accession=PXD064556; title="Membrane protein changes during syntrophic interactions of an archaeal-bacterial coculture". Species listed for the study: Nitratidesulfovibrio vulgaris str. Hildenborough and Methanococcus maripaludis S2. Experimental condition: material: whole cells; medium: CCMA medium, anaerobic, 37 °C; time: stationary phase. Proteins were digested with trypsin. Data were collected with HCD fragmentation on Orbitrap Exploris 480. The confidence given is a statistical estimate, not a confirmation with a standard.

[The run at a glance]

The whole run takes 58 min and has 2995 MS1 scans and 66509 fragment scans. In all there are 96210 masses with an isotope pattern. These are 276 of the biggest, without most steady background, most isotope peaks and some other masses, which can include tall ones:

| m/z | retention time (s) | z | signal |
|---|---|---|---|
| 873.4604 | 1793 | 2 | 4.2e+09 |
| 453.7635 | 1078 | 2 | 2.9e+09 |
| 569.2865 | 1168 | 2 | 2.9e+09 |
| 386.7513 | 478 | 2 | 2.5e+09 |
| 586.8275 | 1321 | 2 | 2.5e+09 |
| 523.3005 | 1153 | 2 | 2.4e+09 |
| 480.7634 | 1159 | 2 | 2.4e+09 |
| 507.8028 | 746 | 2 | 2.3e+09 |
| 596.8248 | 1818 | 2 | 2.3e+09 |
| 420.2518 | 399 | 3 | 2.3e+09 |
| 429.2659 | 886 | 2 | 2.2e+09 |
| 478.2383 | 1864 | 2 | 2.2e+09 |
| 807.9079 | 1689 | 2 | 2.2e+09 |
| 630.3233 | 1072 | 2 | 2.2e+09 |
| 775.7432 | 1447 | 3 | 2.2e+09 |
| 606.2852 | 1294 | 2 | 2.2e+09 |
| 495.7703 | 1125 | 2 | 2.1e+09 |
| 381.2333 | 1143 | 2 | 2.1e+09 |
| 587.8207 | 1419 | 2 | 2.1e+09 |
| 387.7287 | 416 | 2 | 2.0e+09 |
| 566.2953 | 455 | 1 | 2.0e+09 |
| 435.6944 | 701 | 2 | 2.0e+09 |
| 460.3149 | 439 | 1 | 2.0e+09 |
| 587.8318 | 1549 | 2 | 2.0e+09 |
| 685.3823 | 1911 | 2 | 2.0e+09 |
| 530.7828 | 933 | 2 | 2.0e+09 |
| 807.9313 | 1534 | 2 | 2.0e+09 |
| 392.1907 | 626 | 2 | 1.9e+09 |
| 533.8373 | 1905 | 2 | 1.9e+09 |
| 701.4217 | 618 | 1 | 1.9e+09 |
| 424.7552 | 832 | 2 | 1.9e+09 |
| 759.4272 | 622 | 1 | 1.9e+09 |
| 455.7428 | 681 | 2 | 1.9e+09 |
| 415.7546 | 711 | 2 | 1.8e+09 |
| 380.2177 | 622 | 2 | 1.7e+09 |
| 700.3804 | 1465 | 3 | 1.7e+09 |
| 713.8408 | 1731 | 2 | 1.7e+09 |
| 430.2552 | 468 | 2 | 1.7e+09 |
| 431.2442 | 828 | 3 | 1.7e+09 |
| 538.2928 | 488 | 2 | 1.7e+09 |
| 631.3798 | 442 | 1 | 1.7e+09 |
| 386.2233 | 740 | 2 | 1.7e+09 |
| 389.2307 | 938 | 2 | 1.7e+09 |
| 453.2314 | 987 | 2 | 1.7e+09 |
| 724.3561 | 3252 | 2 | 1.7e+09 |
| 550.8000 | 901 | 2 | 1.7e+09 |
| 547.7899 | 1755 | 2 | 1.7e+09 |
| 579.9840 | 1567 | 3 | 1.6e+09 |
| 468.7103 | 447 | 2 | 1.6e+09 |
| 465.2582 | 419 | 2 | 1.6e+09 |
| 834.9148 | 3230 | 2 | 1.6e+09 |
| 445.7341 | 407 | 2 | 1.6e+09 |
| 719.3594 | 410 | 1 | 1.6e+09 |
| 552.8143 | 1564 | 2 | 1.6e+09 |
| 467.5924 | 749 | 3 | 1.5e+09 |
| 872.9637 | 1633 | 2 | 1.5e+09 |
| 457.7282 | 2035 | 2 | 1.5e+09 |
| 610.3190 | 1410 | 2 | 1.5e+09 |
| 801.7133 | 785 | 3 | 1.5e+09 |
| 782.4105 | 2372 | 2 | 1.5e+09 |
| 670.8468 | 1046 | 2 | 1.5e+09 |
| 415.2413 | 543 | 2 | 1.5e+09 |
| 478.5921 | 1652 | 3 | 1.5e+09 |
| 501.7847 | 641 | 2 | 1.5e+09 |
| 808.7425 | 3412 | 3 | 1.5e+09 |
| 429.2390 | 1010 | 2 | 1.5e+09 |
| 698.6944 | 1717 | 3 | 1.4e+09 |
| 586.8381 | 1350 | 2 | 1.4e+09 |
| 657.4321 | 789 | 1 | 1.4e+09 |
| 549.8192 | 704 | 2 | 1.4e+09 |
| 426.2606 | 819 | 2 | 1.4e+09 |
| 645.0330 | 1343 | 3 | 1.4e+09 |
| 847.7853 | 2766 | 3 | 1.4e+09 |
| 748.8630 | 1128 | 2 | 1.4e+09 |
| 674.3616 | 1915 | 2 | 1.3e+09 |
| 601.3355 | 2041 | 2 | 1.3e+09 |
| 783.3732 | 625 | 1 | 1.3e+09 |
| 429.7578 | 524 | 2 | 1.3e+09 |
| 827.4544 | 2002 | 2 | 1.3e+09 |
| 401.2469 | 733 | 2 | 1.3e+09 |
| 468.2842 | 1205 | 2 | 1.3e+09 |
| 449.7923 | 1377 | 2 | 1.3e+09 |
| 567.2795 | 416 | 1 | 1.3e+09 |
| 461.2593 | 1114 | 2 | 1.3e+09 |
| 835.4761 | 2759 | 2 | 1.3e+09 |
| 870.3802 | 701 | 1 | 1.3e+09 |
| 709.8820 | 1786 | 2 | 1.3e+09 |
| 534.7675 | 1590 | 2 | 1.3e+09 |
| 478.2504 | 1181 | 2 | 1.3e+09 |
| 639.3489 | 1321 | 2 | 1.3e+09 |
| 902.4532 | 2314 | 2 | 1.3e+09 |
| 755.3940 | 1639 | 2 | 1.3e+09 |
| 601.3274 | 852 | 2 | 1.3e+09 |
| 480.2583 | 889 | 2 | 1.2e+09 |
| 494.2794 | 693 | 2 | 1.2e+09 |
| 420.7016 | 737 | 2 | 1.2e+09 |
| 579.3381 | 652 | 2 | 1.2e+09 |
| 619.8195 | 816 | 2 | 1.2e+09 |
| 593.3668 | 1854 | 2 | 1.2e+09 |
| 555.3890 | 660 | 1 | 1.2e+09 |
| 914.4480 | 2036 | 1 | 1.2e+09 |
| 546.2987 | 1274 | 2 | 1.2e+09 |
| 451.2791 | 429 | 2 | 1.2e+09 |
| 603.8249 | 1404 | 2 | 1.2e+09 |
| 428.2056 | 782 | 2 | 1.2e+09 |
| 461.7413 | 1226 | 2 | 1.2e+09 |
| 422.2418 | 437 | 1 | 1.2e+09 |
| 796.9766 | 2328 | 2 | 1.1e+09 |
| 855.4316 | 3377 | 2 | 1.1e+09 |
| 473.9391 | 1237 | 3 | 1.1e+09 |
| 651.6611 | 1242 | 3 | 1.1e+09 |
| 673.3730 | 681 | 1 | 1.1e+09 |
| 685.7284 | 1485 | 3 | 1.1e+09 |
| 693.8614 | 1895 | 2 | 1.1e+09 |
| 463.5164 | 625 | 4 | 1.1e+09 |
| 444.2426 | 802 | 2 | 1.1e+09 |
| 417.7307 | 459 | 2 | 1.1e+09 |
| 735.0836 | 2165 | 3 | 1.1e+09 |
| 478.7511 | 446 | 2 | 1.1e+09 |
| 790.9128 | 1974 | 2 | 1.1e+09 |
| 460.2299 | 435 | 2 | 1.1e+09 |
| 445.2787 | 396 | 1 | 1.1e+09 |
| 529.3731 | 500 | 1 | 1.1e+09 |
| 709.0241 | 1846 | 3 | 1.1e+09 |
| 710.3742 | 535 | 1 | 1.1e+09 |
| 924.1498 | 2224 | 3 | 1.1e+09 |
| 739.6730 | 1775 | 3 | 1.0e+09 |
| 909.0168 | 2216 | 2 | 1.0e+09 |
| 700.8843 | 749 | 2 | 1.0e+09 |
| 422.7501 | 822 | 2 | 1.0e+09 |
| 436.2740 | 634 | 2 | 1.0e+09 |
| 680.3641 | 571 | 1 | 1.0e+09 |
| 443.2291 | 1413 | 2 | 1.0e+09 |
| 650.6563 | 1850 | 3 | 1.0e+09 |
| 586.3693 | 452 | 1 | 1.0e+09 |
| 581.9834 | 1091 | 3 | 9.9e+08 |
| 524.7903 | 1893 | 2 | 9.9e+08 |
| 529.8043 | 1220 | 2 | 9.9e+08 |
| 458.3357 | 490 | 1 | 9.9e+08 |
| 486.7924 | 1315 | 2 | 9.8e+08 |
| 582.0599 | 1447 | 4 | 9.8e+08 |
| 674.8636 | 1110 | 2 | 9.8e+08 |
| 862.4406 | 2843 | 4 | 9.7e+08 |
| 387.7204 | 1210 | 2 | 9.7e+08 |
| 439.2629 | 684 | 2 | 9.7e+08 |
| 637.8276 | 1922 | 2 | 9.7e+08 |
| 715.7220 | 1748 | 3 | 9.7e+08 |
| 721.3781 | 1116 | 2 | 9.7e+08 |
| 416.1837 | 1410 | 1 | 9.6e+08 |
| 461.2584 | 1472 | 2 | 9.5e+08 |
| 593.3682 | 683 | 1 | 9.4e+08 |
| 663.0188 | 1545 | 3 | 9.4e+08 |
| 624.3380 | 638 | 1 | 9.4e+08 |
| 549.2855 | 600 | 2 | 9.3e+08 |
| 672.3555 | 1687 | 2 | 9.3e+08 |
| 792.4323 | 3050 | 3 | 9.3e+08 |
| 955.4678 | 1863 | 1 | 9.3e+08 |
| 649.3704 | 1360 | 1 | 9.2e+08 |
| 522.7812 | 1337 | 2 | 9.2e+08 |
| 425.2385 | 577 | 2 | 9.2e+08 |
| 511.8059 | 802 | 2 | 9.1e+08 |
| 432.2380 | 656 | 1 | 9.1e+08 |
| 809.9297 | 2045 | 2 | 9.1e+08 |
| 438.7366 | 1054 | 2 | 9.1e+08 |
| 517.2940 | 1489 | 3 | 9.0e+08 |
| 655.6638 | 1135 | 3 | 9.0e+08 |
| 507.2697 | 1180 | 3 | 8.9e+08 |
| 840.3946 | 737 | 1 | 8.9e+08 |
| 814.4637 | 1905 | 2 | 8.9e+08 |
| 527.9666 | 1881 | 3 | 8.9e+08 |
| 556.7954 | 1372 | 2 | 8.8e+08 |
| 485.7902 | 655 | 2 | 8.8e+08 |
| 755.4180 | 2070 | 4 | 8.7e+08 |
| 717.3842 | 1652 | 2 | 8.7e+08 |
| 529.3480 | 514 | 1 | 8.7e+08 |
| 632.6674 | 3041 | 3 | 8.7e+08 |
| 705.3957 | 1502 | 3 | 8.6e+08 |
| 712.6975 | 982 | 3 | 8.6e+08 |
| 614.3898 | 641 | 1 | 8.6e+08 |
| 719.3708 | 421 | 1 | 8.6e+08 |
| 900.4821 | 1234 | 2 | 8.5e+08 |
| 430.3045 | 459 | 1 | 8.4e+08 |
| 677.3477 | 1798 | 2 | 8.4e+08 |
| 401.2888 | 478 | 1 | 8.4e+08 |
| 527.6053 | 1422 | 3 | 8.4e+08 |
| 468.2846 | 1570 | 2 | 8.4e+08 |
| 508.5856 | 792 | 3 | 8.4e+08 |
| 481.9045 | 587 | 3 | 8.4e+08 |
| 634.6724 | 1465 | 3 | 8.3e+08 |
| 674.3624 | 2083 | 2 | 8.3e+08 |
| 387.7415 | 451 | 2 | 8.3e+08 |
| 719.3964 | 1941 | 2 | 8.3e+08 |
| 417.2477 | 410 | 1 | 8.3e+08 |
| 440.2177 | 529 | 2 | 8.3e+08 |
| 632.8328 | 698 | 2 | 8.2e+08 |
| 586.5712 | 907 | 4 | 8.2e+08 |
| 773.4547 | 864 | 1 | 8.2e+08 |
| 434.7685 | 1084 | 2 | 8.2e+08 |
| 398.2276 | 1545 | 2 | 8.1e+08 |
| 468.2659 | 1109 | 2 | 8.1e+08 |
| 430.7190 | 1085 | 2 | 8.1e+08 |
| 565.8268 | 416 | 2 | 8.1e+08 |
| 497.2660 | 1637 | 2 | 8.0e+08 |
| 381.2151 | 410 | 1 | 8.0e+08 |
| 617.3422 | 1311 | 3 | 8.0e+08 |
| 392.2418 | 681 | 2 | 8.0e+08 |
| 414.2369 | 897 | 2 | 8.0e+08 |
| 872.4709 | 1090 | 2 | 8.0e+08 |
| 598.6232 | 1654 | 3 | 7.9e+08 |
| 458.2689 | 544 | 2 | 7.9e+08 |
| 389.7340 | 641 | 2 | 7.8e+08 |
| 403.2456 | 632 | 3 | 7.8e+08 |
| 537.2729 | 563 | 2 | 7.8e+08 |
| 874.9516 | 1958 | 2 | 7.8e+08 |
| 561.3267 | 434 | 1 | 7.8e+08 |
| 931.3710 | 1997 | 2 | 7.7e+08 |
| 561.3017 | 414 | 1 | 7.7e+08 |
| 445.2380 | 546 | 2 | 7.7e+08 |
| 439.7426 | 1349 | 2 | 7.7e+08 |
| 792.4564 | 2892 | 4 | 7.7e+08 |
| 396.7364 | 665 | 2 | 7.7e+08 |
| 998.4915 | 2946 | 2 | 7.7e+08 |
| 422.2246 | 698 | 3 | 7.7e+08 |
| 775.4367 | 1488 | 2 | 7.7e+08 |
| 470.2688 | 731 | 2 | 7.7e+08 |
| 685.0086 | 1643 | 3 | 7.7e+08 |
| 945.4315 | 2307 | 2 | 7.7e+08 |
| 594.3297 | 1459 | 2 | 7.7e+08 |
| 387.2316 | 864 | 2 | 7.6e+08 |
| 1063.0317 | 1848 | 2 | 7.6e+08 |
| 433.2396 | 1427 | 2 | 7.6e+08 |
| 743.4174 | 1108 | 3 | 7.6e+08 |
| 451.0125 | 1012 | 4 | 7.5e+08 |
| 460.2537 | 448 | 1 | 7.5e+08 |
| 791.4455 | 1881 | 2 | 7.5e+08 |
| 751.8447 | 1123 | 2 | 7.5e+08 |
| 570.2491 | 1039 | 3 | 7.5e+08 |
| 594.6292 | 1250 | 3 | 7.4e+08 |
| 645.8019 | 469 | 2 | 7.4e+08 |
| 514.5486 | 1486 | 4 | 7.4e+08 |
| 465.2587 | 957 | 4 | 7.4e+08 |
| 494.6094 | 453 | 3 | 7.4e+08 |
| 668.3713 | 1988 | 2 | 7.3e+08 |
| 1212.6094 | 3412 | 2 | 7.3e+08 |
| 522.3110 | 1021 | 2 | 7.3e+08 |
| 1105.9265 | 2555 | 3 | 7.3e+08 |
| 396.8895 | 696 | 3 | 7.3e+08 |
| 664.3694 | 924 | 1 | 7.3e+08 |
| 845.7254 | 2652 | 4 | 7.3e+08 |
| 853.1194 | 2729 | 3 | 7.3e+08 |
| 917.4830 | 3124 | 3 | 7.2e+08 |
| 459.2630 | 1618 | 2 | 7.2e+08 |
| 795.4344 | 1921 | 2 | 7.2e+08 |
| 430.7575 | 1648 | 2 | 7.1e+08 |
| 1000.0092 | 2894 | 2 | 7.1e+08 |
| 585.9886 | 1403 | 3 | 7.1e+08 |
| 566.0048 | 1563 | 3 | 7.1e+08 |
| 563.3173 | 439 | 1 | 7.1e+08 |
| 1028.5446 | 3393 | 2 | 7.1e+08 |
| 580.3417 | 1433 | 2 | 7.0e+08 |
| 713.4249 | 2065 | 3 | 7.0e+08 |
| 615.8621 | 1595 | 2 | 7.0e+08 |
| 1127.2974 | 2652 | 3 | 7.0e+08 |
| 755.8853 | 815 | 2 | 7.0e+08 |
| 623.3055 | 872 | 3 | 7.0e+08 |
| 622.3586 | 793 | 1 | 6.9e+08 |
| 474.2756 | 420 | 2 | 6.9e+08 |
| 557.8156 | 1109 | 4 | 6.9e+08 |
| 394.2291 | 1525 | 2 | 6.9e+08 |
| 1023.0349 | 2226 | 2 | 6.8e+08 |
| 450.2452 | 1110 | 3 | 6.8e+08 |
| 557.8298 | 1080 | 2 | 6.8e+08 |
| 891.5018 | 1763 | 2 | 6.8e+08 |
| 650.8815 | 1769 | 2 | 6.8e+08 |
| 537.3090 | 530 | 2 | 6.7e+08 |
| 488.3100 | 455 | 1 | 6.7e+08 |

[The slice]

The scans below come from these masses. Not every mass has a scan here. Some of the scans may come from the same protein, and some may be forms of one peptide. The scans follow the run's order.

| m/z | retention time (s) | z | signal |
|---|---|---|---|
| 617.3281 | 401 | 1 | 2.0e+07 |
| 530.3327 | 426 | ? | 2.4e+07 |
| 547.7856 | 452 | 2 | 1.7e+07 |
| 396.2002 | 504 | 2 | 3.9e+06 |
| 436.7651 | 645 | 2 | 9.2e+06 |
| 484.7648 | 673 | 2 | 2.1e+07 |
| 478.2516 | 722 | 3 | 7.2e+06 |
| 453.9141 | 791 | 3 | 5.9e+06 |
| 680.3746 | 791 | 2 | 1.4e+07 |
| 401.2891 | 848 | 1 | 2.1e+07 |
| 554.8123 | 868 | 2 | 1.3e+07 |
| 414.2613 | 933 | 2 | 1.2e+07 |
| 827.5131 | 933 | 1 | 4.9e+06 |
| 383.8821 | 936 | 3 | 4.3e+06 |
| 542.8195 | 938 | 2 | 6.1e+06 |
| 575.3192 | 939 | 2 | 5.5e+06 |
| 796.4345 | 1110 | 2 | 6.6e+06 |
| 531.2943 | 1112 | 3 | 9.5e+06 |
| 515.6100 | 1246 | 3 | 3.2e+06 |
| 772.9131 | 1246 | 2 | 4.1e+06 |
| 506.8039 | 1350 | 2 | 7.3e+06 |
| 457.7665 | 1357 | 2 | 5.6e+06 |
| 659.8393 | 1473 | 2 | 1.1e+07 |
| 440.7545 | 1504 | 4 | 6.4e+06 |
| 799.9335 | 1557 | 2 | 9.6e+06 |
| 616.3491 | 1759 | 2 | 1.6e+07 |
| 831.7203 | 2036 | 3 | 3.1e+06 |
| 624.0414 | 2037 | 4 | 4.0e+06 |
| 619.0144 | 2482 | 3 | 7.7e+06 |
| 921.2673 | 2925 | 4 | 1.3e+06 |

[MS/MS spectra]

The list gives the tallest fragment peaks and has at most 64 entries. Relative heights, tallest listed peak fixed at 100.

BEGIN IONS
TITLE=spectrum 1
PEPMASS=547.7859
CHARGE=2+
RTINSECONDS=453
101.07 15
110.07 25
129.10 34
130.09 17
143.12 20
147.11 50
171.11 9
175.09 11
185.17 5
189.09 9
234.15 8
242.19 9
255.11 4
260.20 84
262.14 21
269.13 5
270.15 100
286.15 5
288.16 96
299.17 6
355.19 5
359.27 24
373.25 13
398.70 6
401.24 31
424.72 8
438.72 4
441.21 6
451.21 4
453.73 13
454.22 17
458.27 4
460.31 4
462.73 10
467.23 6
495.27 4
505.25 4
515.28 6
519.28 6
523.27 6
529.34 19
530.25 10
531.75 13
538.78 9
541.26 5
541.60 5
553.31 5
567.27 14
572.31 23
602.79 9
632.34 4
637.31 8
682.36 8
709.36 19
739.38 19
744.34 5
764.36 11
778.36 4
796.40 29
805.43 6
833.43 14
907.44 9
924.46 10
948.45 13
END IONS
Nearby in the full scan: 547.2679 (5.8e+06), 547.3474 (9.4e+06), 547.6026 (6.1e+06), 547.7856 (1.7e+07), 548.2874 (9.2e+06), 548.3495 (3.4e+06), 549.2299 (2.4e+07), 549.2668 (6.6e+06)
Rank 1: GLQSHGGPVDK (prob. 99%)
Peak identities:
- 101.07: immonium Q
- 110.07: immonium H
- 129.10: y1-18
- 130.09: y1-17
- 143.12: a2
- 147.11: y1
- 171.11: b2
- 262.14: y2
- 299.17: b3
- 355.19: y7^2
- 398.70: y8^2
- 453.73: y9-18^2
- 454.22: y9-17^2
- 458.27: y4
- 462.73: y9^2
- 495.27: a5
- 505.25: b5-18
- 515.28: y5
- 519.28: y10^2
- 523.27: b5
- 538.78: parent-18^2
- 572.31: y6
- 637.31: b7
- 709.36: y7
- 796.40: y8
- 805.43: a9
- 833.43: b9
- 907.44: y9-17
- 924.46: y9
- 948.45: b10

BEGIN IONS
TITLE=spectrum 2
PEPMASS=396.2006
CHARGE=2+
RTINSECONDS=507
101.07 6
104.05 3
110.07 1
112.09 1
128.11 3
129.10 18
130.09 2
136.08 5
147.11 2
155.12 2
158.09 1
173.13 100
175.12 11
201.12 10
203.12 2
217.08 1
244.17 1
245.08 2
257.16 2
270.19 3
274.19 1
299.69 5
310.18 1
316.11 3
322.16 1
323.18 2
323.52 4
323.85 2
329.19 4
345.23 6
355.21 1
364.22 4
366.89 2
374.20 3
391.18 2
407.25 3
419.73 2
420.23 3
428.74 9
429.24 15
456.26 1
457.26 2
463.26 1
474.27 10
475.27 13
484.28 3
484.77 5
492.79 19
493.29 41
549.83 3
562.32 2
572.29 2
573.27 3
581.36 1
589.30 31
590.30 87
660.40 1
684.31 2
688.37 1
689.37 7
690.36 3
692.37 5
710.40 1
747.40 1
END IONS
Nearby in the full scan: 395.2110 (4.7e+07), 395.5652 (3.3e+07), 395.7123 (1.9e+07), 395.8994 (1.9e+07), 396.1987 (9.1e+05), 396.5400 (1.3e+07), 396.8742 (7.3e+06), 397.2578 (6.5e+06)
Rank 1: unassigned

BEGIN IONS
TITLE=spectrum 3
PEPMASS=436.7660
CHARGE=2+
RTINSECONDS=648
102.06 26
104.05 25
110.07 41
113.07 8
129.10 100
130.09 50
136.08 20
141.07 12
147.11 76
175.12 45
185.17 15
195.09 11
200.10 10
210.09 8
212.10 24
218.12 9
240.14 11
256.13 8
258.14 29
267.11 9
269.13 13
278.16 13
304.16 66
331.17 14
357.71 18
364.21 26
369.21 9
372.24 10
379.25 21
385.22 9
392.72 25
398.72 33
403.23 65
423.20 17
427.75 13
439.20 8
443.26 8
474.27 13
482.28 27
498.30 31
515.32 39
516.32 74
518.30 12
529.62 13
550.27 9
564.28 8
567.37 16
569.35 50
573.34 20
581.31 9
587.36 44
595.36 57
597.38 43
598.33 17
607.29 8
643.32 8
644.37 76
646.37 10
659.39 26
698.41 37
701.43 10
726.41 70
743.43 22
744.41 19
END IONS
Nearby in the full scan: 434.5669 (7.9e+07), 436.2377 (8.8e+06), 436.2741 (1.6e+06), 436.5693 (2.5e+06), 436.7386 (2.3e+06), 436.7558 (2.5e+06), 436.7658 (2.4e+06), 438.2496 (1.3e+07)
Rank 1: no reliable match

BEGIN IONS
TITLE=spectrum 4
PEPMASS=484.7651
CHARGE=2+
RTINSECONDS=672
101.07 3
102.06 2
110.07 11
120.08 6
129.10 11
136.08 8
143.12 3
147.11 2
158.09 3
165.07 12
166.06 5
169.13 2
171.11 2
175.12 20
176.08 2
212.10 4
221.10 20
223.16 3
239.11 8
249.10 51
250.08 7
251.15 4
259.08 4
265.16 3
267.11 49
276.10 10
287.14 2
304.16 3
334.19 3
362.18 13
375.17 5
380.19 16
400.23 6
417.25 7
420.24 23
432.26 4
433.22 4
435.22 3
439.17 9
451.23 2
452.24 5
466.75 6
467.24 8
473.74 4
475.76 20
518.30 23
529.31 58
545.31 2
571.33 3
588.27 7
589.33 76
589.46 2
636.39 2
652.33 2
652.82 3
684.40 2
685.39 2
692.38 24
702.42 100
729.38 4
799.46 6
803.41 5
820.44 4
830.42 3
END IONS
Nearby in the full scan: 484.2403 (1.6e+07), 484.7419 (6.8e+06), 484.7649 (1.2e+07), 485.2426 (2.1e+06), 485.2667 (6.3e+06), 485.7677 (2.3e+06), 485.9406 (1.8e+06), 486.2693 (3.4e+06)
Rank 1: EHLATLER (prob. 99%)
Peak identities:
- 102.06: a1
- 110.07: immonium H
- 158.09: y1-17
- 175.12: y1
- 223.16: int. HL-28
- 239.11: a2
- 249.10: b2-18
- 251.15: int. HL
- 267.11: b2
- 287.14: y2-17
- 304.16: y2
- 362.18: b3-18
- 380.19: b3
- 417.25: y3
- 420.24: y7^2
- 433.22: b4-18
- 451.23: b4
- 475.76: parent-18^2
- 518.30: y4
- 571.33: y5-18
- 589.33: y5
- 684.40: y6-18
- 685.39: y6-17
- 702.42: y6
Further peaks fit a co-eluting peptide: M[Oxidation]QYPASVR (2+, m/z 484.24): b2 276.10, y4 432.26, b3 439.17, y5 529.31, y6 692.38, y7 820.44

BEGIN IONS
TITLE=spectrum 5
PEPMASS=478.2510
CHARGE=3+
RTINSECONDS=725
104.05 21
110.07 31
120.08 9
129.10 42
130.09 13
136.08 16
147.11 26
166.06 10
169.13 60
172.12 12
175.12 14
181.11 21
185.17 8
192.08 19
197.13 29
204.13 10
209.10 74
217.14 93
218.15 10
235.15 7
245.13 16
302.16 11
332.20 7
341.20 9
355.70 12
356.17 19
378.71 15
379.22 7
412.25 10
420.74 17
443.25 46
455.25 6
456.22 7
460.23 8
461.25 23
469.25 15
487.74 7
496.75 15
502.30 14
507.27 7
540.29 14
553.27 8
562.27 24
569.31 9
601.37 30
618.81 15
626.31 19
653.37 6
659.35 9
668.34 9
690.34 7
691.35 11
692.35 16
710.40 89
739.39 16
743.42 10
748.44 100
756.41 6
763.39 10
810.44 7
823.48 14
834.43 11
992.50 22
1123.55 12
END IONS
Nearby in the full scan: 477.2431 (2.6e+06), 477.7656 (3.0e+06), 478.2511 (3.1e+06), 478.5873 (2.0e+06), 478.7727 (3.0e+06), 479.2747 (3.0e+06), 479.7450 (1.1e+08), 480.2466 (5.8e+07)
Rank 1: PVIMGTAGHIDHGK (prob. 99%)
Peak identities:
- 104.05: immonium M
- 110.07: immonium H
- 129.10: y1-18
- 130.09: y1-17
- 147.11: y1
- 169.13: a2
- 197.13: b2
- 204.13: y2
- 302.16: int. IMG
- 341.20: y3
- 456.22: y4
- 487.74: y10-18^2
- 496.75: y10^2
- 553.27: y11-18^2
- 562.27: y11^2
- 569.31: y5
- 618.81: y12^2
- 659.35: y13-18^2
- 668.34: y13^2
- 763.39: y7
- 834.43: y8
- 992.50: y10
- 1123.55: y11
Further peaks fit a co-eluting peptide: AHFVGNLAK (2+, m/z 478.77): b2 209.10, y2 218.15, y5 502.30, y6 601.37, b6 626.31, b7 739.39, y7 748.44

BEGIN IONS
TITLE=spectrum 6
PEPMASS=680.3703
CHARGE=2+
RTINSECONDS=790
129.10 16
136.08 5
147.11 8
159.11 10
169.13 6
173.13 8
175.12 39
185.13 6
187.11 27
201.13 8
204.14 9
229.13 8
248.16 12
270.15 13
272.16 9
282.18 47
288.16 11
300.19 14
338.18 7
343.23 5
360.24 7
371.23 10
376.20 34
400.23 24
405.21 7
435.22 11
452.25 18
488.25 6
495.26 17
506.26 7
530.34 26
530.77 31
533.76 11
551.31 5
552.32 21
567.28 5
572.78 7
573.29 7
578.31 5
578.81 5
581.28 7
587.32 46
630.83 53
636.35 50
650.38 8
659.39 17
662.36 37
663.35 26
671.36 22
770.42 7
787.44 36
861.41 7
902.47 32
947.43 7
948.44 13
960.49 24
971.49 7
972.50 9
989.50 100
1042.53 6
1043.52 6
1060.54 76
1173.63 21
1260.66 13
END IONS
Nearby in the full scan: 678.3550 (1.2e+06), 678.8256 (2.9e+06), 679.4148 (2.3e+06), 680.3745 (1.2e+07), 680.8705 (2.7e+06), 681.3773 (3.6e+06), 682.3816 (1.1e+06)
Rank 1: VSLASDQEGLRGK (prob. 99%)
Peak identities:
- 129.10: y1-18
- 147.11: y1
- 159.11: a2
- 173.13: int. SL-28
- 185.13: int. LA
- 187.11: b2
- 201.13: int. SL
- 204.14: y2
- 272.16: int. SLA
- 282.18: b3-18
- 300.19: b3
- 343.23: a4
- 360.24: y3
- 371.23: b4
- 495.26: y9^2
- 530.34: y5
- 530.77: y10^2
- 573.29: b6
- 578.31: y11-18^2
- 578.81: b11^2
- 587.32: y11^2
- 630.83: y12^2
- 659.39: y6
- 671.36: parent-18^2
- 770.42: y7-17
- 787.44: y7
- 902.47: y8
- 971.49: y9-18
- 989.50: y9
- 1042.53: y10-18
- 1043.52: y10-17
- 1060.54: y10
- 1173.63: y11
- 1260.66: y12

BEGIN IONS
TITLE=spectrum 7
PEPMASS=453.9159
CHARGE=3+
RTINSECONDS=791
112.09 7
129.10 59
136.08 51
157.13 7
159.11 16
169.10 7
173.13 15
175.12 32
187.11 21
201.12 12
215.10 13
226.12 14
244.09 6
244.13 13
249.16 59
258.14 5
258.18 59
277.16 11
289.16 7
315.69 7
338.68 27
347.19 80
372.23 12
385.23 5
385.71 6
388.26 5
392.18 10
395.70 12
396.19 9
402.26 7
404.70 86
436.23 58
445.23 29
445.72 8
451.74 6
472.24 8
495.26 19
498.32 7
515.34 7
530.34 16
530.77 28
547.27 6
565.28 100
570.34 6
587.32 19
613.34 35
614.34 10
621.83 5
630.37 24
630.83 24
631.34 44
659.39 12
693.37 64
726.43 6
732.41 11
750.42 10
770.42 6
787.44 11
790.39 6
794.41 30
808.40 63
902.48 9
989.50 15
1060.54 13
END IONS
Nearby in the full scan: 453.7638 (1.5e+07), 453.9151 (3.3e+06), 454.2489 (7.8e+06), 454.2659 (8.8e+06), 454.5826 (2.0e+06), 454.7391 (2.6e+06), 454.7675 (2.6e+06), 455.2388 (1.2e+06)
The same neutral mass as scan 6, in a different charge state and at about the same time. Shared peaks include scan 6's y7, y8, y9, y9^2, y10, y10^2, y11^2 and y12^2.
Rank 1: VSLASDQEGLRGK (prob. 99%)
Peak identities:
- 112.09: immonium R-17
- 129.10: y1-18
- 159.11: a2
- 169.10: b2-18
- 187.11: b2
- 385.71: y7-17^2
- 451.74: y8^2
- 495.26: y9^2
- 530.34: y5
- 530.77: y10^2
- 587.32: y11^2
- 621.83: y12-18^2
- 630.83: y12^2
- 659.39: y6
- 770.42: y7-17
- 787.44: y7
- 902.48: y8
- 989.50: y9
- 1060.54: y10

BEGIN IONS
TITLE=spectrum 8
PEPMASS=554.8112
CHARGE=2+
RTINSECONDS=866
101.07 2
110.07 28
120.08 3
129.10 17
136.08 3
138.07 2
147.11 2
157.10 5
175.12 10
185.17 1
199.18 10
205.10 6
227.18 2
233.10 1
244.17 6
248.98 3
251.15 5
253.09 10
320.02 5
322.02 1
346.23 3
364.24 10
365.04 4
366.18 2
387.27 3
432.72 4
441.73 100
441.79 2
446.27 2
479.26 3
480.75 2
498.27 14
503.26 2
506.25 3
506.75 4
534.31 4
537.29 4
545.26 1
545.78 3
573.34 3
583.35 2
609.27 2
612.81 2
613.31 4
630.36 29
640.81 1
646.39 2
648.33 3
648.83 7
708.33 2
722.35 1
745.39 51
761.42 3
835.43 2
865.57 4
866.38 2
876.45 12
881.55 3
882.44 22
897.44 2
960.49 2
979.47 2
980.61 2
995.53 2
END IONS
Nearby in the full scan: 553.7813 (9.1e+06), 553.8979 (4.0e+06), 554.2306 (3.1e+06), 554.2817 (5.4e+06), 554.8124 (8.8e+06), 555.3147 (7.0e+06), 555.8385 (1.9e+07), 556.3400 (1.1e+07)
Rank 1: LLHDGGELVR (prob. 99%)
Peak identities:
- 110.07: immonium H
- 175.12: y1
- 199.18: a2
- 227.18: b2
- 251.15: int. LH
- 253.09: int. HD
- 346.23: b3-18
- 364.24: b3
- 366.18: int. LHD
- 387.27: y3
- 432.72: y8-18^2
- 441.73: y8^2
- 479.26: b4
- 498.27: y9^2
- 573.34: y5
- 630.36: y6
- 722.35: b7
- 745.39: y7
- 835.43: b8
- 882.44: y8
- 995.53: y9
Further peaks fit a co-eluting peptide: TMDDTVVATR (2+, m/z 554.77): b2 233.10, y4 446.27, y6 646.39, y7 761.42, y8 876.45

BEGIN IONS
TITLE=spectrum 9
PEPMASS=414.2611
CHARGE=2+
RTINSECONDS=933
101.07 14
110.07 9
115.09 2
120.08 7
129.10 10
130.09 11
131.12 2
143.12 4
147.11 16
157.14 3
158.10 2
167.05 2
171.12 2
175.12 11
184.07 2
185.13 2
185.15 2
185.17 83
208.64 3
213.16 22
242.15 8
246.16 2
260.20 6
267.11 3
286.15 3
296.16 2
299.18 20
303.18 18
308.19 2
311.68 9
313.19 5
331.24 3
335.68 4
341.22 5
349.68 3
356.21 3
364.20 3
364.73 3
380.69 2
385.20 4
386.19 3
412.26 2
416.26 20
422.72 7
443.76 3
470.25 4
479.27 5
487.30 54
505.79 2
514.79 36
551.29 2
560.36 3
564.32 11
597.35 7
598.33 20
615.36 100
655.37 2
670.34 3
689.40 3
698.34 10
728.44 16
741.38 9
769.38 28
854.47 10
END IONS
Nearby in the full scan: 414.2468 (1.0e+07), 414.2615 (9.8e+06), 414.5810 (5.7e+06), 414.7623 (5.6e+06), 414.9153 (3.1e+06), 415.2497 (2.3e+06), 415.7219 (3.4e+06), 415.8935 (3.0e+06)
Rank 1: VLQALGAR (prob. 99%)
Peak identities:
- 101.07: immonium Q
- 143.12: int. LG-28
- 158.10: y1-17
- 171.12: int. LG
- 175.12: y1
- 185.17: a2
- 208.64: y4^2
- 213.16: b2
- 242.15: int. LQ
- 246.16: y2
- 286.15: y3-17
- 303.18: y3
- 308.19: y6^2
- 313.19: int. LQA
- 341.22: b3
- 356.21: y7-17^2
- 364.73: y7^2
- 412.26: b4
- 416.26: y4
- 487.30: y5
- 598.33: y6-17
- 615.36: y6
- 728.44: y7

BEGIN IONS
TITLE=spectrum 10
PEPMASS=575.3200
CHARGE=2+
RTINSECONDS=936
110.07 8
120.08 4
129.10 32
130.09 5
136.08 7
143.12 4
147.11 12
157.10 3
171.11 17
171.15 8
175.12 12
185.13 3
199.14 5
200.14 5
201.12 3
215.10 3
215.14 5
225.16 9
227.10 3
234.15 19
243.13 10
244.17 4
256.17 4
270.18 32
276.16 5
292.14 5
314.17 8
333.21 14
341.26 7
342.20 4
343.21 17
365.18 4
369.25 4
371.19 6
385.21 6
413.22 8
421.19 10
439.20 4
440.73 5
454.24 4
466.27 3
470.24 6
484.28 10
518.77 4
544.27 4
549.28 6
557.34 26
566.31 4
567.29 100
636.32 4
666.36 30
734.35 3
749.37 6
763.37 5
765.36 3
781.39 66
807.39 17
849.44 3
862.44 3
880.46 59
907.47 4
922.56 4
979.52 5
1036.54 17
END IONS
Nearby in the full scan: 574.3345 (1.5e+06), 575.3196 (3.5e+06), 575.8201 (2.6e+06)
Rank 1: LGVVDVPGHEK (prob. 99%)
Peak identities:
- 110.07: immonium H
- 129.10: y1-18
- 130.09: y1-17
- 143.12: a2
- 147.11: y1
- 157.10: int. GV
- 171.11: b2
- 171.15: int. VV-28
- 199.14: int. VV
- 215.10: int. VD
- 256.17: int. GVV
- 270.18: b3
- 276.16: y2
- 292.14: int. PGH
- 314.17: int. VVD
- 341.26: a4
- 369.25: b4
- 371.19: int. GVVD
- 413.22: y3
- 421.19: int. PGHE
- 440.73: y8^2
- 466.27: b5-18
- 470.24: y4
- 484.28: b5
- 518.77: y10^2
- 549.28: y5-18
- 566.31: parent-18^2
- 567.29: y5
- 666.36: y6
- 763.37: y7-18
- 781.39: y7
- 862.44: y8-18
- 880.46: y8
- 979.52: y9
- 1036.54: y10

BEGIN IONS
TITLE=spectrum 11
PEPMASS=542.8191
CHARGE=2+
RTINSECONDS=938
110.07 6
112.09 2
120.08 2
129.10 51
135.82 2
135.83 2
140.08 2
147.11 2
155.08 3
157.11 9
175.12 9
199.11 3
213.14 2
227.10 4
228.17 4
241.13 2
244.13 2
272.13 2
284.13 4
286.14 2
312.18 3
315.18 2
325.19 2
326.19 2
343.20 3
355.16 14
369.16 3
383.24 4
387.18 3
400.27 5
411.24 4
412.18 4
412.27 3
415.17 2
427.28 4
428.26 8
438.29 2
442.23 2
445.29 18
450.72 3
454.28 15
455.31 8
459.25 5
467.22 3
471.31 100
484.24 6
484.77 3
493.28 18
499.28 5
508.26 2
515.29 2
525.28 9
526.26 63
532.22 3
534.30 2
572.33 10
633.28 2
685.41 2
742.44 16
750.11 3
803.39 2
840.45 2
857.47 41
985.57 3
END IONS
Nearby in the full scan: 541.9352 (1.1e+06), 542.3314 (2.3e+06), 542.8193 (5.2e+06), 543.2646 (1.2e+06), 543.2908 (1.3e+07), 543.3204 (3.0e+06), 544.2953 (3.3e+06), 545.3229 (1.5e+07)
Rank 1: VKDGLLFHR (prob. 99%)
Peak identities:
- 110.07: immonium H
- 112.09: immonium R-17
- 120.08: immonium F
- 157.11: y1-18
- 175.12: y1
- 228.17: b2
- 286.14: int. DGL
- 312.18: y2
- 325.19: b3-18
- 343.20: b3
- 442.23: y3-17
- 459.25: y3
- 484.77: y8-17^2
- 493.28: y8^2
- 534.30: parent-17^2
- 572.33: y4
- 685.41: y5
- 742.44: y6
- 857.47: y7
- 985.57: y8

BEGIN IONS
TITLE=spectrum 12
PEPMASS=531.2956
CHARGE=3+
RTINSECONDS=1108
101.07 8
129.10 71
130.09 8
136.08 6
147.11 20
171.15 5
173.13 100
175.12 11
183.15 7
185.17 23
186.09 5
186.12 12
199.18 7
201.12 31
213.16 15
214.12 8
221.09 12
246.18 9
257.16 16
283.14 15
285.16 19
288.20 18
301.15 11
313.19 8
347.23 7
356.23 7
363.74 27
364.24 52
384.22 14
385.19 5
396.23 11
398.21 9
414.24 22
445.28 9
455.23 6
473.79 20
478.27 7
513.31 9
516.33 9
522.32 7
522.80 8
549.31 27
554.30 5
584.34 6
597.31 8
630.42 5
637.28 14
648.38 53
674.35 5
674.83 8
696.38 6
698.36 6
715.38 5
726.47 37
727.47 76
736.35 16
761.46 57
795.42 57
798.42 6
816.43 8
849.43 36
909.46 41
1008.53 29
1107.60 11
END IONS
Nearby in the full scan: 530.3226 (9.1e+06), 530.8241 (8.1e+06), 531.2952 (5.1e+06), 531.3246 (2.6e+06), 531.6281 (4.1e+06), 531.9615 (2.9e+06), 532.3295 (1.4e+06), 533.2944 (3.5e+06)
Rank 1: TVAGGVVVNPTGHDLR (prob. 99%)
Peak identities:
- 173.13: a2
- 175.12: y1
- 186.09: int. AGG
- 201.12: b2
- 214.12: int. GGV
- 285.16: int. VAGG
- 288.20: y2
- 313.19: int. VVN
- 398.21: y7^2
- 455.23: y8^2
- 554.30: y10^2
- 584.34: b7
- 597.31: y5
- 696.38: y14^2
- 698.36: y6
- 795.42: y7
- 909.46: y8
- 1008.53: y9
- 1107.60: y10

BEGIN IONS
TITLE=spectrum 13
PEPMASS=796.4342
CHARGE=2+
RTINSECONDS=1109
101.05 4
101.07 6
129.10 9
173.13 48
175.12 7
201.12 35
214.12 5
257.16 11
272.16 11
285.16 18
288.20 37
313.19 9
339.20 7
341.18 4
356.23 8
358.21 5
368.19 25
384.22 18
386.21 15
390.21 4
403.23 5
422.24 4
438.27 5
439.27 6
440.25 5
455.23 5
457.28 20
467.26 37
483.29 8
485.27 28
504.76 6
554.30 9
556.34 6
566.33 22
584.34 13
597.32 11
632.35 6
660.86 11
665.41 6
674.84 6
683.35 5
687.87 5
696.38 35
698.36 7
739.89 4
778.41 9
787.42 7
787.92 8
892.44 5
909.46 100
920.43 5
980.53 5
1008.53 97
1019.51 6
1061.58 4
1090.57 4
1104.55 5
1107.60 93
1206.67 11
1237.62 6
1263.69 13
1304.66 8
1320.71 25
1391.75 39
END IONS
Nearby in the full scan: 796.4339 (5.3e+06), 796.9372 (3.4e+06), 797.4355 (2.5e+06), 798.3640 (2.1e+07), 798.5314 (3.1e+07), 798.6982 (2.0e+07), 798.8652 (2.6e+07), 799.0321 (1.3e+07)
Same neutral mass as scan 12, in a different charge state and at about the same time. Recurring here: scan 12's y5, y6, y8, y8^2, y9, y10, y10^2 and y14^2.
Rank 1: TVAGGVVVNPTGHDLR (prob. 98%)
Peak identities:
- 173.13: a2
- 175.12: y1
- 201.12: b2
- 214.12: int. VN
- 272.16: b3
- 285.16: int. VAGG
- 288.20: y2
- 313.19: int. VVN
- 358.21: a5
- 368.19: b5-18
- 386.21: b5
- 403.23: y3
- 455.23: y8^2
- 457.28: a6
- 467.26: b6-18
- 485.27: b6
- 504.76: y9^2
- 554.30: y10^2
- 556.34: a7
- 566.33: b7-18
- 584.34: b7
- 597.32: y5
- 632.35: y12^2
- 660.86: y13^2
- 665.41: b8-18
- 687.87: y14-17^2
- 696.38: y14^2
- 698.36: y6
- 787.92: parent-17^2
- 909.46: y8
- 1008.53: y9
- 1090.57: y10-17
- 1107.60: y10
- 1206.67: y11
- 1263.69: y12
- 1304.66: b14
- 1320.71: y13
- 1391.75: y14

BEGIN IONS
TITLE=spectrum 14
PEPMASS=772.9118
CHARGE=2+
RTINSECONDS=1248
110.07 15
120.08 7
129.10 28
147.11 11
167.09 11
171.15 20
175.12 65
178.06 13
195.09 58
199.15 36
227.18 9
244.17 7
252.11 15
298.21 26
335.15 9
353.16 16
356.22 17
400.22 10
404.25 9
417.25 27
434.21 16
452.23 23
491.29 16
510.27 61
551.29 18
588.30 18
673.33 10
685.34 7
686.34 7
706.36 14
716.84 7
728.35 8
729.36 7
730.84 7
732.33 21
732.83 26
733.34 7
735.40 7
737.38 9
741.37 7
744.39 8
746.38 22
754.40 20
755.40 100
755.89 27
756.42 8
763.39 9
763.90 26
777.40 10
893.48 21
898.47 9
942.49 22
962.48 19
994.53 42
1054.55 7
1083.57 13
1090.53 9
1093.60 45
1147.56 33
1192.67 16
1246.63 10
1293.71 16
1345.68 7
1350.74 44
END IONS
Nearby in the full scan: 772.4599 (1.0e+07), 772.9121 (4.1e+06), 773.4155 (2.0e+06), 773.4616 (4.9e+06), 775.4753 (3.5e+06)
Rank 1: GHGTVVTGTMISGSLK (prob. 99%)
Peak identities:
- 110.07: immonium H
- 129.10: y1-18
- 147.11: y1
- 167.09: a2
- 195.09: b2
- 252.11: b3
- 335.15: b4-18
- 353.16: b4
- 404.25: y4
- 434.21: b5-18
- 452.23: b5
- 491.29: y5
- 551.29: b6
- 735.40: y7
- 744.39: y15^2
- 763.90: parent-18^2
- 893.48: y9
- 994.53: y10
- 1054.55: b11
- 1093.60: y11
- 1192.67: y12
- 1293.71: y13
- 1350.74: y14

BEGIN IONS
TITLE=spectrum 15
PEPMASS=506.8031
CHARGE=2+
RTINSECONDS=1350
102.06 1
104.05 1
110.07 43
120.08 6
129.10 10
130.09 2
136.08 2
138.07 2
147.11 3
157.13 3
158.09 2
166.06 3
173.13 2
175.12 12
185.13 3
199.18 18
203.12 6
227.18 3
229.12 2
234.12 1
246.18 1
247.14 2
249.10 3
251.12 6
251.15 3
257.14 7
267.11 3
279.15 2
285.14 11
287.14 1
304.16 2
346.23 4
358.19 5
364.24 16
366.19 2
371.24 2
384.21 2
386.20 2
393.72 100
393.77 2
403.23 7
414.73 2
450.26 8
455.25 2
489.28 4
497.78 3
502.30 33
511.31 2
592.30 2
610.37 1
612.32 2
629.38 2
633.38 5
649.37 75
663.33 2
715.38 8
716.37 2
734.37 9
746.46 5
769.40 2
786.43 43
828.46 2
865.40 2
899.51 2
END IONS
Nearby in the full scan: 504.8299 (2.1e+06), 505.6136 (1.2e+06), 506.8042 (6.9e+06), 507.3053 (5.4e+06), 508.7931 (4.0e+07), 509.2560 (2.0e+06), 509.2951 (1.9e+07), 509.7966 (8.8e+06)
Rank 1: LIHFVVER (prob. 99%)
Peak identities:
- 102.06: immonium E
- 110.07: immonium H
- 120.08: immonium F
- 158.09: y1-17
- 175.12: y1
- 199.18: a2
- 227.18: b2
- 229.12: int. VE
- 247.14: int. FV
- 251.15: int. IH
- 257.14: int. HF-28
- 285.14: int. HF
- 287.14: y2-17
- 304.16: y2
- 346.23: b3-18
- 364.24: b3
- 384.21: int. HFV
- 386.20: y3-17
- 393.72: y6^2
- 403.23: y3
- 450.26: y7^2
- 502.30: y4
- 511.31: b4
- 610.37: b5
- 649.37: y5
- 769.40: y6-17
- 786.43: y6
- 899.51: y7

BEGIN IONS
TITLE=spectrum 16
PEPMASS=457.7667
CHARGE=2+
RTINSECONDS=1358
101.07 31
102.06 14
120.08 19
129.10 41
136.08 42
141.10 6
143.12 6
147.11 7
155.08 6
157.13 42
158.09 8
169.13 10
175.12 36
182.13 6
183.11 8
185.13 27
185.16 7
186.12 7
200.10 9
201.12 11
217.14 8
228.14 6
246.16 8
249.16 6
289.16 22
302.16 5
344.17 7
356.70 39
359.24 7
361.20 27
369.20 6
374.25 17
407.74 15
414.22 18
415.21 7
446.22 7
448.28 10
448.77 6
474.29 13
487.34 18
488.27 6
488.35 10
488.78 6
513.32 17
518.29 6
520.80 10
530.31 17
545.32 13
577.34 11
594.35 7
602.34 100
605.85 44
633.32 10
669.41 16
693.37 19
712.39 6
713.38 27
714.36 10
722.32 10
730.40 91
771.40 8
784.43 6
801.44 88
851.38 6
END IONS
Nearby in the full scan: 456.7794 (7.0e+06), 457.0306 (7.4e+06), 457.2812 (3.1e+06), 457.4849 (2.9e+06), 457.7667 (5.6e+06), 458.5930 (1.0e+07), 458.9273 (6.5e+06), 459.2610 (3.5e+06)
Rank 1: IAQGALWR (prob. 99%)
Peak identities:
- 101.07: immonium Q
- 157.13: a2
- 158.09: y1-17
- 175.12: y1
- 185.13: b2
- 200.10: int. AQ
- 344.17: y2-17
- 361.20: y2
- 474.29: y3
- 545.32: y4
- 602.34: y5
- 713.38: y6-17
- 730.40: y6
- 801.44: y7

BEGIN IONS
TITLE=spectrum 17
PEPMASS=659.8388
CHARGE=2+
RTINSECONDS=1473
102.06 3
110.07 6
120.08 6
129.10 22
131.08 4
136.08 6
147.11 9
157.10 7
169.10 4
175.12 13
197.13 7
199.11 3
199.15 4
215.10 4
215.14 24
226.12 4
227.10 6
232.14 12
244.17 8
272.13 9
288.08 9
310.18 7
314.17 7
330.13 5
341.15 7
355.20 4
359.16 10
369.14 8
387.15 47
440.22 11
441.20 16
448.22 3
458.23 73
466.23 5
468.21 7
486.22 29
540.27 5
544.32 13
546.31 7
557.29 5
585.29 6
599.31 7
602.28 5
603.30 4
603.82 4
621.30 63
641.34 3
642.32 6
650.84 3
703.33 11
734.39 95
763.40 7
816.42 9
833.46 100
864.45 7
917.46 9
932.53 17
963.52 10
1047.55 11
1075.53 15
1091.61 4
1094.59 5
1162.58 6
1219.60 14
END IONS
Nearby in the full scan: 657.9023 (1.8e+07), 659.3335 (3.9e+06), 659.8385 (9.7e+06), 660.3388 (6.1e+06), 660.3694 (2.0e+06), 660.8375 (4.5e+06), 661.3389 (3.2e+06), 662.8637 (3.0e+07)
Rank 1: VGDDVVLYPEGR (prob. 99%)
Peak identities:
- 102.06: immonium E
- 129.10: a2
- 136.08: immonium Y
- 157.10: b2
- 175.12: y1
- 199.11: int. PE-28
- 199.15: int. VV
- 215.10: int. DV
- 227.10: int. PE
- 232.14: y2
- 272.13: b3
- 288.08: int. GDD
- 314.17: int. DVV
- 330.13: int. DDV
- 359.16: a4
- 369.14: b4-18
- 387.15: b4
- 458.23: y4
- 468.21: b5-18
- 486.22: b5
- 557.29: a6
- 585.29: b6
- 603.30: y5-18
- 621.30: y5
- 650.84: parent-18^2
- 734.39: y6
- 833.46: y7
- 932.53: y8
- 1047.55: y9
- 1162.58: y10
- 1219.60: y11

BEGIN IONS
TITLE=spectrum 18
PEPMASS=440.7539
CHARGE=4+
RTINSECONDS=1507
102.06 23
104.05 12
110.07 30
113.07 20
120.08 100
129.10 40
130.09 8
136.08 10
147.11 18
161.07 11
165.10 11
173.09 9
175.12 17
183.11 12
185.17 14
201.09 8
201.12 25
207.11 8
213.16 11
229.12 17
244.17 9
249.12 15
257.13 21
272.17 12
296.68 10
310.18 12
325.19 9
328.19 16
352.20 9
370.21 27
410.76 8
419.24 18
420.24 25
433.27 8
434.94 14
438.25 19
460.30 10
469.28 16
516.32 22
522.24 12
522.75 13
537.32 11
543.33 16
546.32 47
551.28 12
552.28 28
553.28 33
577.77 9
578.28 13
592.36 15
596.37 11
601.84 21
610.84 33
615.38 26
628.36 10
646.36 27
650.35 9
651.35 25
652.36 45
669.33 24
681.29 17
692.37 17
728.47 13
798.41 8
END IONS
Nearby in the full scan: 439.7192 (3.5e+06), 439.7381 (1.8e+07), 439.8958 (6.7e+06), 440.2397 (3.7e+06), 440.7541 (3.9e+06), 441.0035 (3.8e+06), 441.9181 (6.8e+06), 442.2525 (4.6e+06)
Rank 1: QGALVAEGDVLRLPGHK (prob. 99%)
Peak identities:
- 102.06: immonium E
- 110.07: immonium H
- 129.10: y1-18
- 130.09: y1-17
- 147.11: y1
- 257.13: b3
- 328.19: int. DVL
- 352.20: b4-18
- 370.21: b4
- 410.76: y7^2
- 460.30: y8^2
- 469.28: b5
- 537.32: y10-18^2
- 546.32: y10^2
- 601.84: y11-18^2
- 610.84: y11^2
- 646.36: y12^2
- 651.35: b7-18

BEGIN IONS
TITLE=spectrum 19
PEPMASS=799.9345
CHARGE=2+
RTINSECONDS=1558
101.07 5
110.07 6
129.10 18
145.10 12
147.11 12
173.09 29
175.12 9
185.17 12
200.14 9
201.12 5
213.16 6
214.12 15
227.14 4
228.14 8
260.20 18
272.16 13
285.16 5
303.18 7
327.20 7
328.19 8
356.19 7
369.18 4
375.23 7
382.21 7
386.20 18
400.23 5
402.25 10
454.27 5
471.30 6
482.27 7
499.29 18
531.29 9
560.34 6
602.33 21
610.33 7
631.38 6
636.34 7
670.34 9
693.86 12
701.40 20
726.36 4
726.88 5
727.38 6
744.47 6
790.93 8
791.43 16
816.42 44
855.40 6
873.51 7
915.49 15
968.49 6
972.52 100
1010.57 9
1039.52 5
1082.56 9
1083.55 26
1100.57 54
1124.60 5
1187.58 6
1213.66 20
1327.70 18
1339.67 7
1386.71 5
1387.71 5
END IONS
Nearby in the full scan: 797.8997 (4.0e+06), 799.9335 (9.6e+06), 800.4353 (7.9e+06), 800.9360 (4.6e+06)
Rank 1: TAVNLQGVDVAEVQR (prob. 99%)
Peak identities:
- 101.07: immonium Q
- 145.10: a2
- 173.09: b2
- 175.12: y1
- 200.14: int. NL-28
- 214.12: int. VN
- 228.14: int. NL
- 272.16: b3
- 285.16: int. AVN
- 303.18: y2
- 327.20: int. VNL
- 356.19: int. NLQ
- 369.18: b4-17
- 386.20: b4
- 402.25: y3
- 471.30: a5
- 482.27: b5-17
- 499.29: b5
- 531.29: y4
- 602.33: y5
- 610.33: b6-17
- 701.40: y6
- 790.93: parent-18^2
- 791.43: parent-17^2
- 816.42: y7
- 915.49: y8
- 972.52: y9
- 1082.56: y10-18
- 1083.55: y10-17
- 1100.57: y10
- 1213.66: y11
- 1327.70: y12

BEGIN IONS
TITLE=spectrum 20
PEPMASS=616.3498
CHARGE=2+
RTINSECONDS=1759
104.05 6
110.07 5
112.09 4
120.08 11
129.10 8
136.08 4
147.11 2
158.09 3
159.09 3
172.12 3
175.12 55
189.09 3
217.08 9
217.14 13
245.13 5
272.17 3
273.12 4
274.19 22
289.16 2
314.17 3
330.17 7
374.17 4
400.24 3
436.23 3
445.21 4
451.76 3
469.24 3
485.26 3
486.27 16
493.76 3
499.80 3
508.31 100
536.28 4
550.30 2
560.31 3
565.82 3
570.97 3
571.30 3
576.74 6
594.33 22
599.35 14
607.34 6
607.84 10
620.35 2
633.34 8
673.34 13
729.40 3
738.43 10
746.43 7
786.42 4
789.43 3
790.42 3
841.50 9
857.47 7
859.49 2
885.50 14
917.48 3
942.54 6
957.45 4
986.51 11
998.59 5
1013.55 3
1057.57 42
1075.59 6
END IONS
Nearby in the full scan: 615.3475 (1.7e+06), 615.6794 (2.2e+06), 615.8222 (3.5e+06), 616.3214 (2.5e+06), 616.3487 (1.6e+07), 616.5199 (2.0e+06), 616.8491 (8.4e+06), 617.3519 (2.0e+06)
Rank 1: TDLFRLPVDR (prob. 99%)
Peak identities:
- 112.09: immonium R-17
- 120.08: immonium F
- 158.09: y1-17
- 175.12: y1
- 189.09: a2
- 217.08: b2
- 273.12: y2-17
- 330.17: b3
- 451.76: y7^2
- 469.24: y4-17
- 486.27: y4
- 499.80: y8-17^2
- 508.31: y8^2
- 565.82: y9^2
- 599.35: y5
- 607.34: parent-18^2
- 607.84: parent-17^2
- 633.34: b5
- 729.40: b6-17
- 738.43: y6-17
- 746.43: b6
- 885.50: y7-17
- 942.54: b8
- 998.59: y8-17
- 1057.57: b9
Further peaks fit a co-eluting peptide: MLEALHFDVR (2+, m/z 615.82): b2 245.13, y2 274.19, b3 374.17, b4 445.21, y4 536.28, y5 673.34, y6 786.42, y7 857.47, b8 957.45, y8 986.51

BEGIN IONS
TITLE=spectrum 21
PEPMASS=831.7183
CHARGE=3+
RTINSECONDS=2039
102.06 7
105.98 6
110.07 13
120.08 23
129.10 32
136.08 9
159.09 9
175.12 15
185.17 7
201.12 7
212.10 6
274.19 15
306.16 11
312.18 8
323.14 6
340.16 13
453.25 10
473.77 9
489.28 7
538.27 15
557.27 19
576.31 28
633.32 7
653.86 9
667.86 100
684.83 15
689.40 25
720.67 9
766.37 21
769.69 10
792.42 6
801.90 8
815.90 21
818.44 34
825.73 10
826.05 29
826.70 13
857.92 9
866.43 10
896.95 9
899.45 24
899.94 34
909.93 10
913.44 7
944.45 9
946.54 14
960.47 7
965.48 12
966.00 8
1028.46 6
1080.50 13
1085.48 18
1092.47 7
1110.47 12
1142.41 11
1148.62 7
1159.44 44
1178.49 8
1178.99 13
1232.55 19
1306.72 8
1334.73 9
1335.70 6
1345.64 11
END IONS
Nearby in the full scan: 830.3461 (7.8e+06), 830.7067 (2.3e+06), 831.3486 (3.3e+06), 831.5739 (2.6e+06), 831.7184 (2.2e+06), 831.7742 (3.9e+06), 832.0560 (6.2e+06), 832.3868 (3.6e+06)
Rank 1: WFDDHDDLDPSGFKELSGGLSR (prob. 90%)
Peak identities:
- 102.06: immonium E
- 110.07: immonium H
- 120.08: immonium F
- 159.09: immonium W
- 175.12: y1
- 201.12: int. LS
- 306.16: a2
- 473.77: y9^2
- 489.28: y5
- 576.31: y6
- 667.86: y13^2
- 689.40: y7
- 720.67: y20^3
- 769.69: y21^3
- 818.44: y8
- 825.73: parent-18^3
- 826.05: parent-17^3
- 896.95: y17^2
- 946.54: y9
- 965.48: y18^2
- 1080.50: y20^2
- 1159.44: b9
- 1334.73: y13

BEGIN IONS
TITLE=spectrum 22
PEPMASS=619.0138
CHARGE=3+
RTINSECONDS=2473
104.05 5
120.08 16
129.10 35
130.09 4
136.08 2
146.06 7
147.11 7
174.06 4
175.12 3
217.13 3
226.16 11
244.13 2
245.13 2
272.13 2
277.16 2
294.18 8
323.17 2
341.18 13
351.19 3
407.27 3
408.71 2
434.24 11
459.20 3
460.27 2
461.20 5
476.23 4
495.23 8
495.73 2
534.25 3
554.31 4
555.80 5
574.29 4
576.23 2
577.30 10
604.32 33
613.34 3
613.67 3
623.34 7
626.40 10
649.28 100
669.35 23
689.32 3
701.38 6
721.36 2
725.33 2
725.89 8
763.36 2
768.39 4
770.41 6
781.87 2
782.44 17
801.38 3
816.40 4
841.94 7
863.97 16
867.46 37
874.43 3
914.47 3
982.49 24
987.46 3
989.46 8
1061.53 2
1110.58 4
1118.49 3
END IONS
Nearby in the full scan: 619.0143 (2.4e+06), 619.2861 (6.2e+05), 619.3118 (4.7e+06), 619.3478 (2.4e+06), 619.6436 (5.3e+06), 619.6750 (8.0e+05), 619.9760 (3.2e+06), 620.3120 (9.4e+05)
Rank 1: KYIIPLLEYFDRER (prob. 90%)
Peak identities:
- 120.08: immonium F
- 136.08: immonium Y
- 175.12: y1
- 460.27: y3
- 669.35: y10^2
- 725.89: y11^2
- 782.44: y12^2
- 863.97: y13^2

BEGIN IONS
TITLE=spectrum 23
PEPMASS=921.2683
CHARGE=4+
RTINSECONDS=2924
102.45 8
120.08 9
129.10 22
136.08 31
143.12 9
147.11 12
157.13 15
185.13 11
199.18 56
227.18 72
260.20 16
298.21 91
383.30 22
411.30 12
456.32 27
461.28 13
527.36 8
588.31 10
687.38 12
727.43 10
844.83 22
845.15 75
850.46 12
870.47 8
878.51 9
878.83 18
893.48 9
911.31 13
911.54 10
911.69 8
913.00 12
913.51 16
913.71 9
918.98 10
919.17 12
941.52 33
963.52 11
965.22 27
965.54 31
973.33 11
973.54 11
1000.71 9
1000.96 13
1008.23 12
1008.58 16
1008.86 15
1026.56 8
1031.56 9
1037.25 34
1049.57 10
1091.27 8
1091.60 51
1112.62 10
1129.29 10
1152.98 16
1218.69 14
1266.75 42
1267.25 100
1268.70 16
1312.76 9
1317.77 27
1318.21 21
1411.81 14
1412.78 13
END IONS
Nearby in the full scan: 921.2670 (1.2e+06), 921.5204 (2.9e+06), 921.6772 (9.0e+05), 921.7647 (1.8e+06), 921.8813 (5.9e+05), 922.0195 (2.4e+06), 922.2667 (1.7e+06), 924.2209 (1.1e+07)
Rank 1: LLAIYSEAGMTPPNLKDVLETLSLEQKEAAPVLK (prob. 90%)
Peak identities:
- 129.10: y1-18
- 136.08: immonium Y
- 147.11: y1
- 199.18: a2
- 227.18: b2
- 260.20: y2
- 298.21: b3
- 383.30: a4
- 411.30: b4
- 456.32: y4
- 461.28: int. LAIY
- 527.36: y5
- 727.43: y7
- 850.46: b16^2
- 878.51: y24^3
- 1112.62: y10
- 1312.76: y12

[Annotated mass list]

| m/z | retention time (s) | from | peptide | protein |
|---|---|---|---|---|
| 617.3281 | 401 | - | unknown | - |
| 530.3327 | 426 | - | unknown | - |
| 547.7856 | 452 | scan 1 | GLQSHGGPVDK | selB |
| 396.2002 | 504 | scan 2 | unknown | - |
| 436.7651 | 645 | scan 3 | unknown | - |
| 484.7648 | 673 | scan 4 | EHLATLER | selB |
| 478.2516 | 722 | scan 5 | PVIMGTAGHIDHGK | selB |
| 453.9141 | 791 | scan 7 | VSLASDQEGLRGK | selB |
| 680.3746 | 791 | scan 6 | VSLASDQEGLRGK | selB |
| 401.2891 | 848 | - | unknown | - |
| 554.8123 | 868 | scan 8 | LLHDGGELVR | selB |
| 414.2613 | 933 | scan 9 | VLQALGAR | selB |
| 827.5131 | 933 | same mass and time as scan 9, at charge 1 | VLQALGAR | selB |
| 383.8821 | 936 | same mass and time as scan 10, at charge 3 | LGVVDVPGHEK | selB |
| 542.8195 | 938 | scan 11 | VKDGLLFHR | selB |
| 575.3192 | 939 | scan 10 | LGVVDVPGHEK | selB |
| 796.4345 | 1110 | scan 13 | TVAGGVVVNPTGHDLR | selB |
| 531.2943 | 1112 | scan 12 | TVAGGVVVNPTGHDLR | selB |
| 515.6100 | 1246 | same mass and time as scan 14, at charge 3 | GHGTVVTGTMISGSLK | selB |
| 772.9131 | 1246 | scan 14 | GHGTVVTGTMISGSLK | selB |
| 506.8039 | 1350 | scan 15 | LIHFVVER | selB |
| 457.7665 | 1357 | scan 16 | IAQGALWR | hypF |
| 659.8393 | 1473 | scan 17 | VGDDVVLYPEGR | selB |
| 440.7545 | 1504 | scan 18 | QGALVAEGDVLRLPGHK | selB |
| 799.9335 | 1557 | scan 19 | TAVNLQGVDVAEVQR | selB |
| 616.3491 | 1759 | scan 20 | TDLFRLPVDR | selB |
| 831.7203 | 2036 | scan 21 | WFDDHDDLDPSGFKELSGGLSR | selB |
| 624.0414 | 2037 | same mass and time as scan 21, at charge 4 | WFDDHDDLDPSGFKELSGGLSR | selB |
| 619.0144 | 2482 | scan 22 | KYIIPLLEYFDRER | selB |
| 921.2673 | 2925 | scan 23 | LLAIYSEAGMTPPNLKDVLETLSLEQKEAAPVLK | selB |

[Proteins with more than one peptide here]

- Scans 1, 4, 5, 6, 7, 8, 9, 10, 11, 12, 13, 14, 15, 17, 18, 19, 20, 21, 22 and 23: 18 peptides of Selenocysteine-specific elongation factor (selB, Q72ER9, Nitratidesulfovibrio vulgaris). These scans cover residues 2-15, 55-65, 161-168, 176-185, 191-218, 224-234, 241-255, 346-361, 417-424, 484-491, 495-577 and 590-625 of its 642 residues.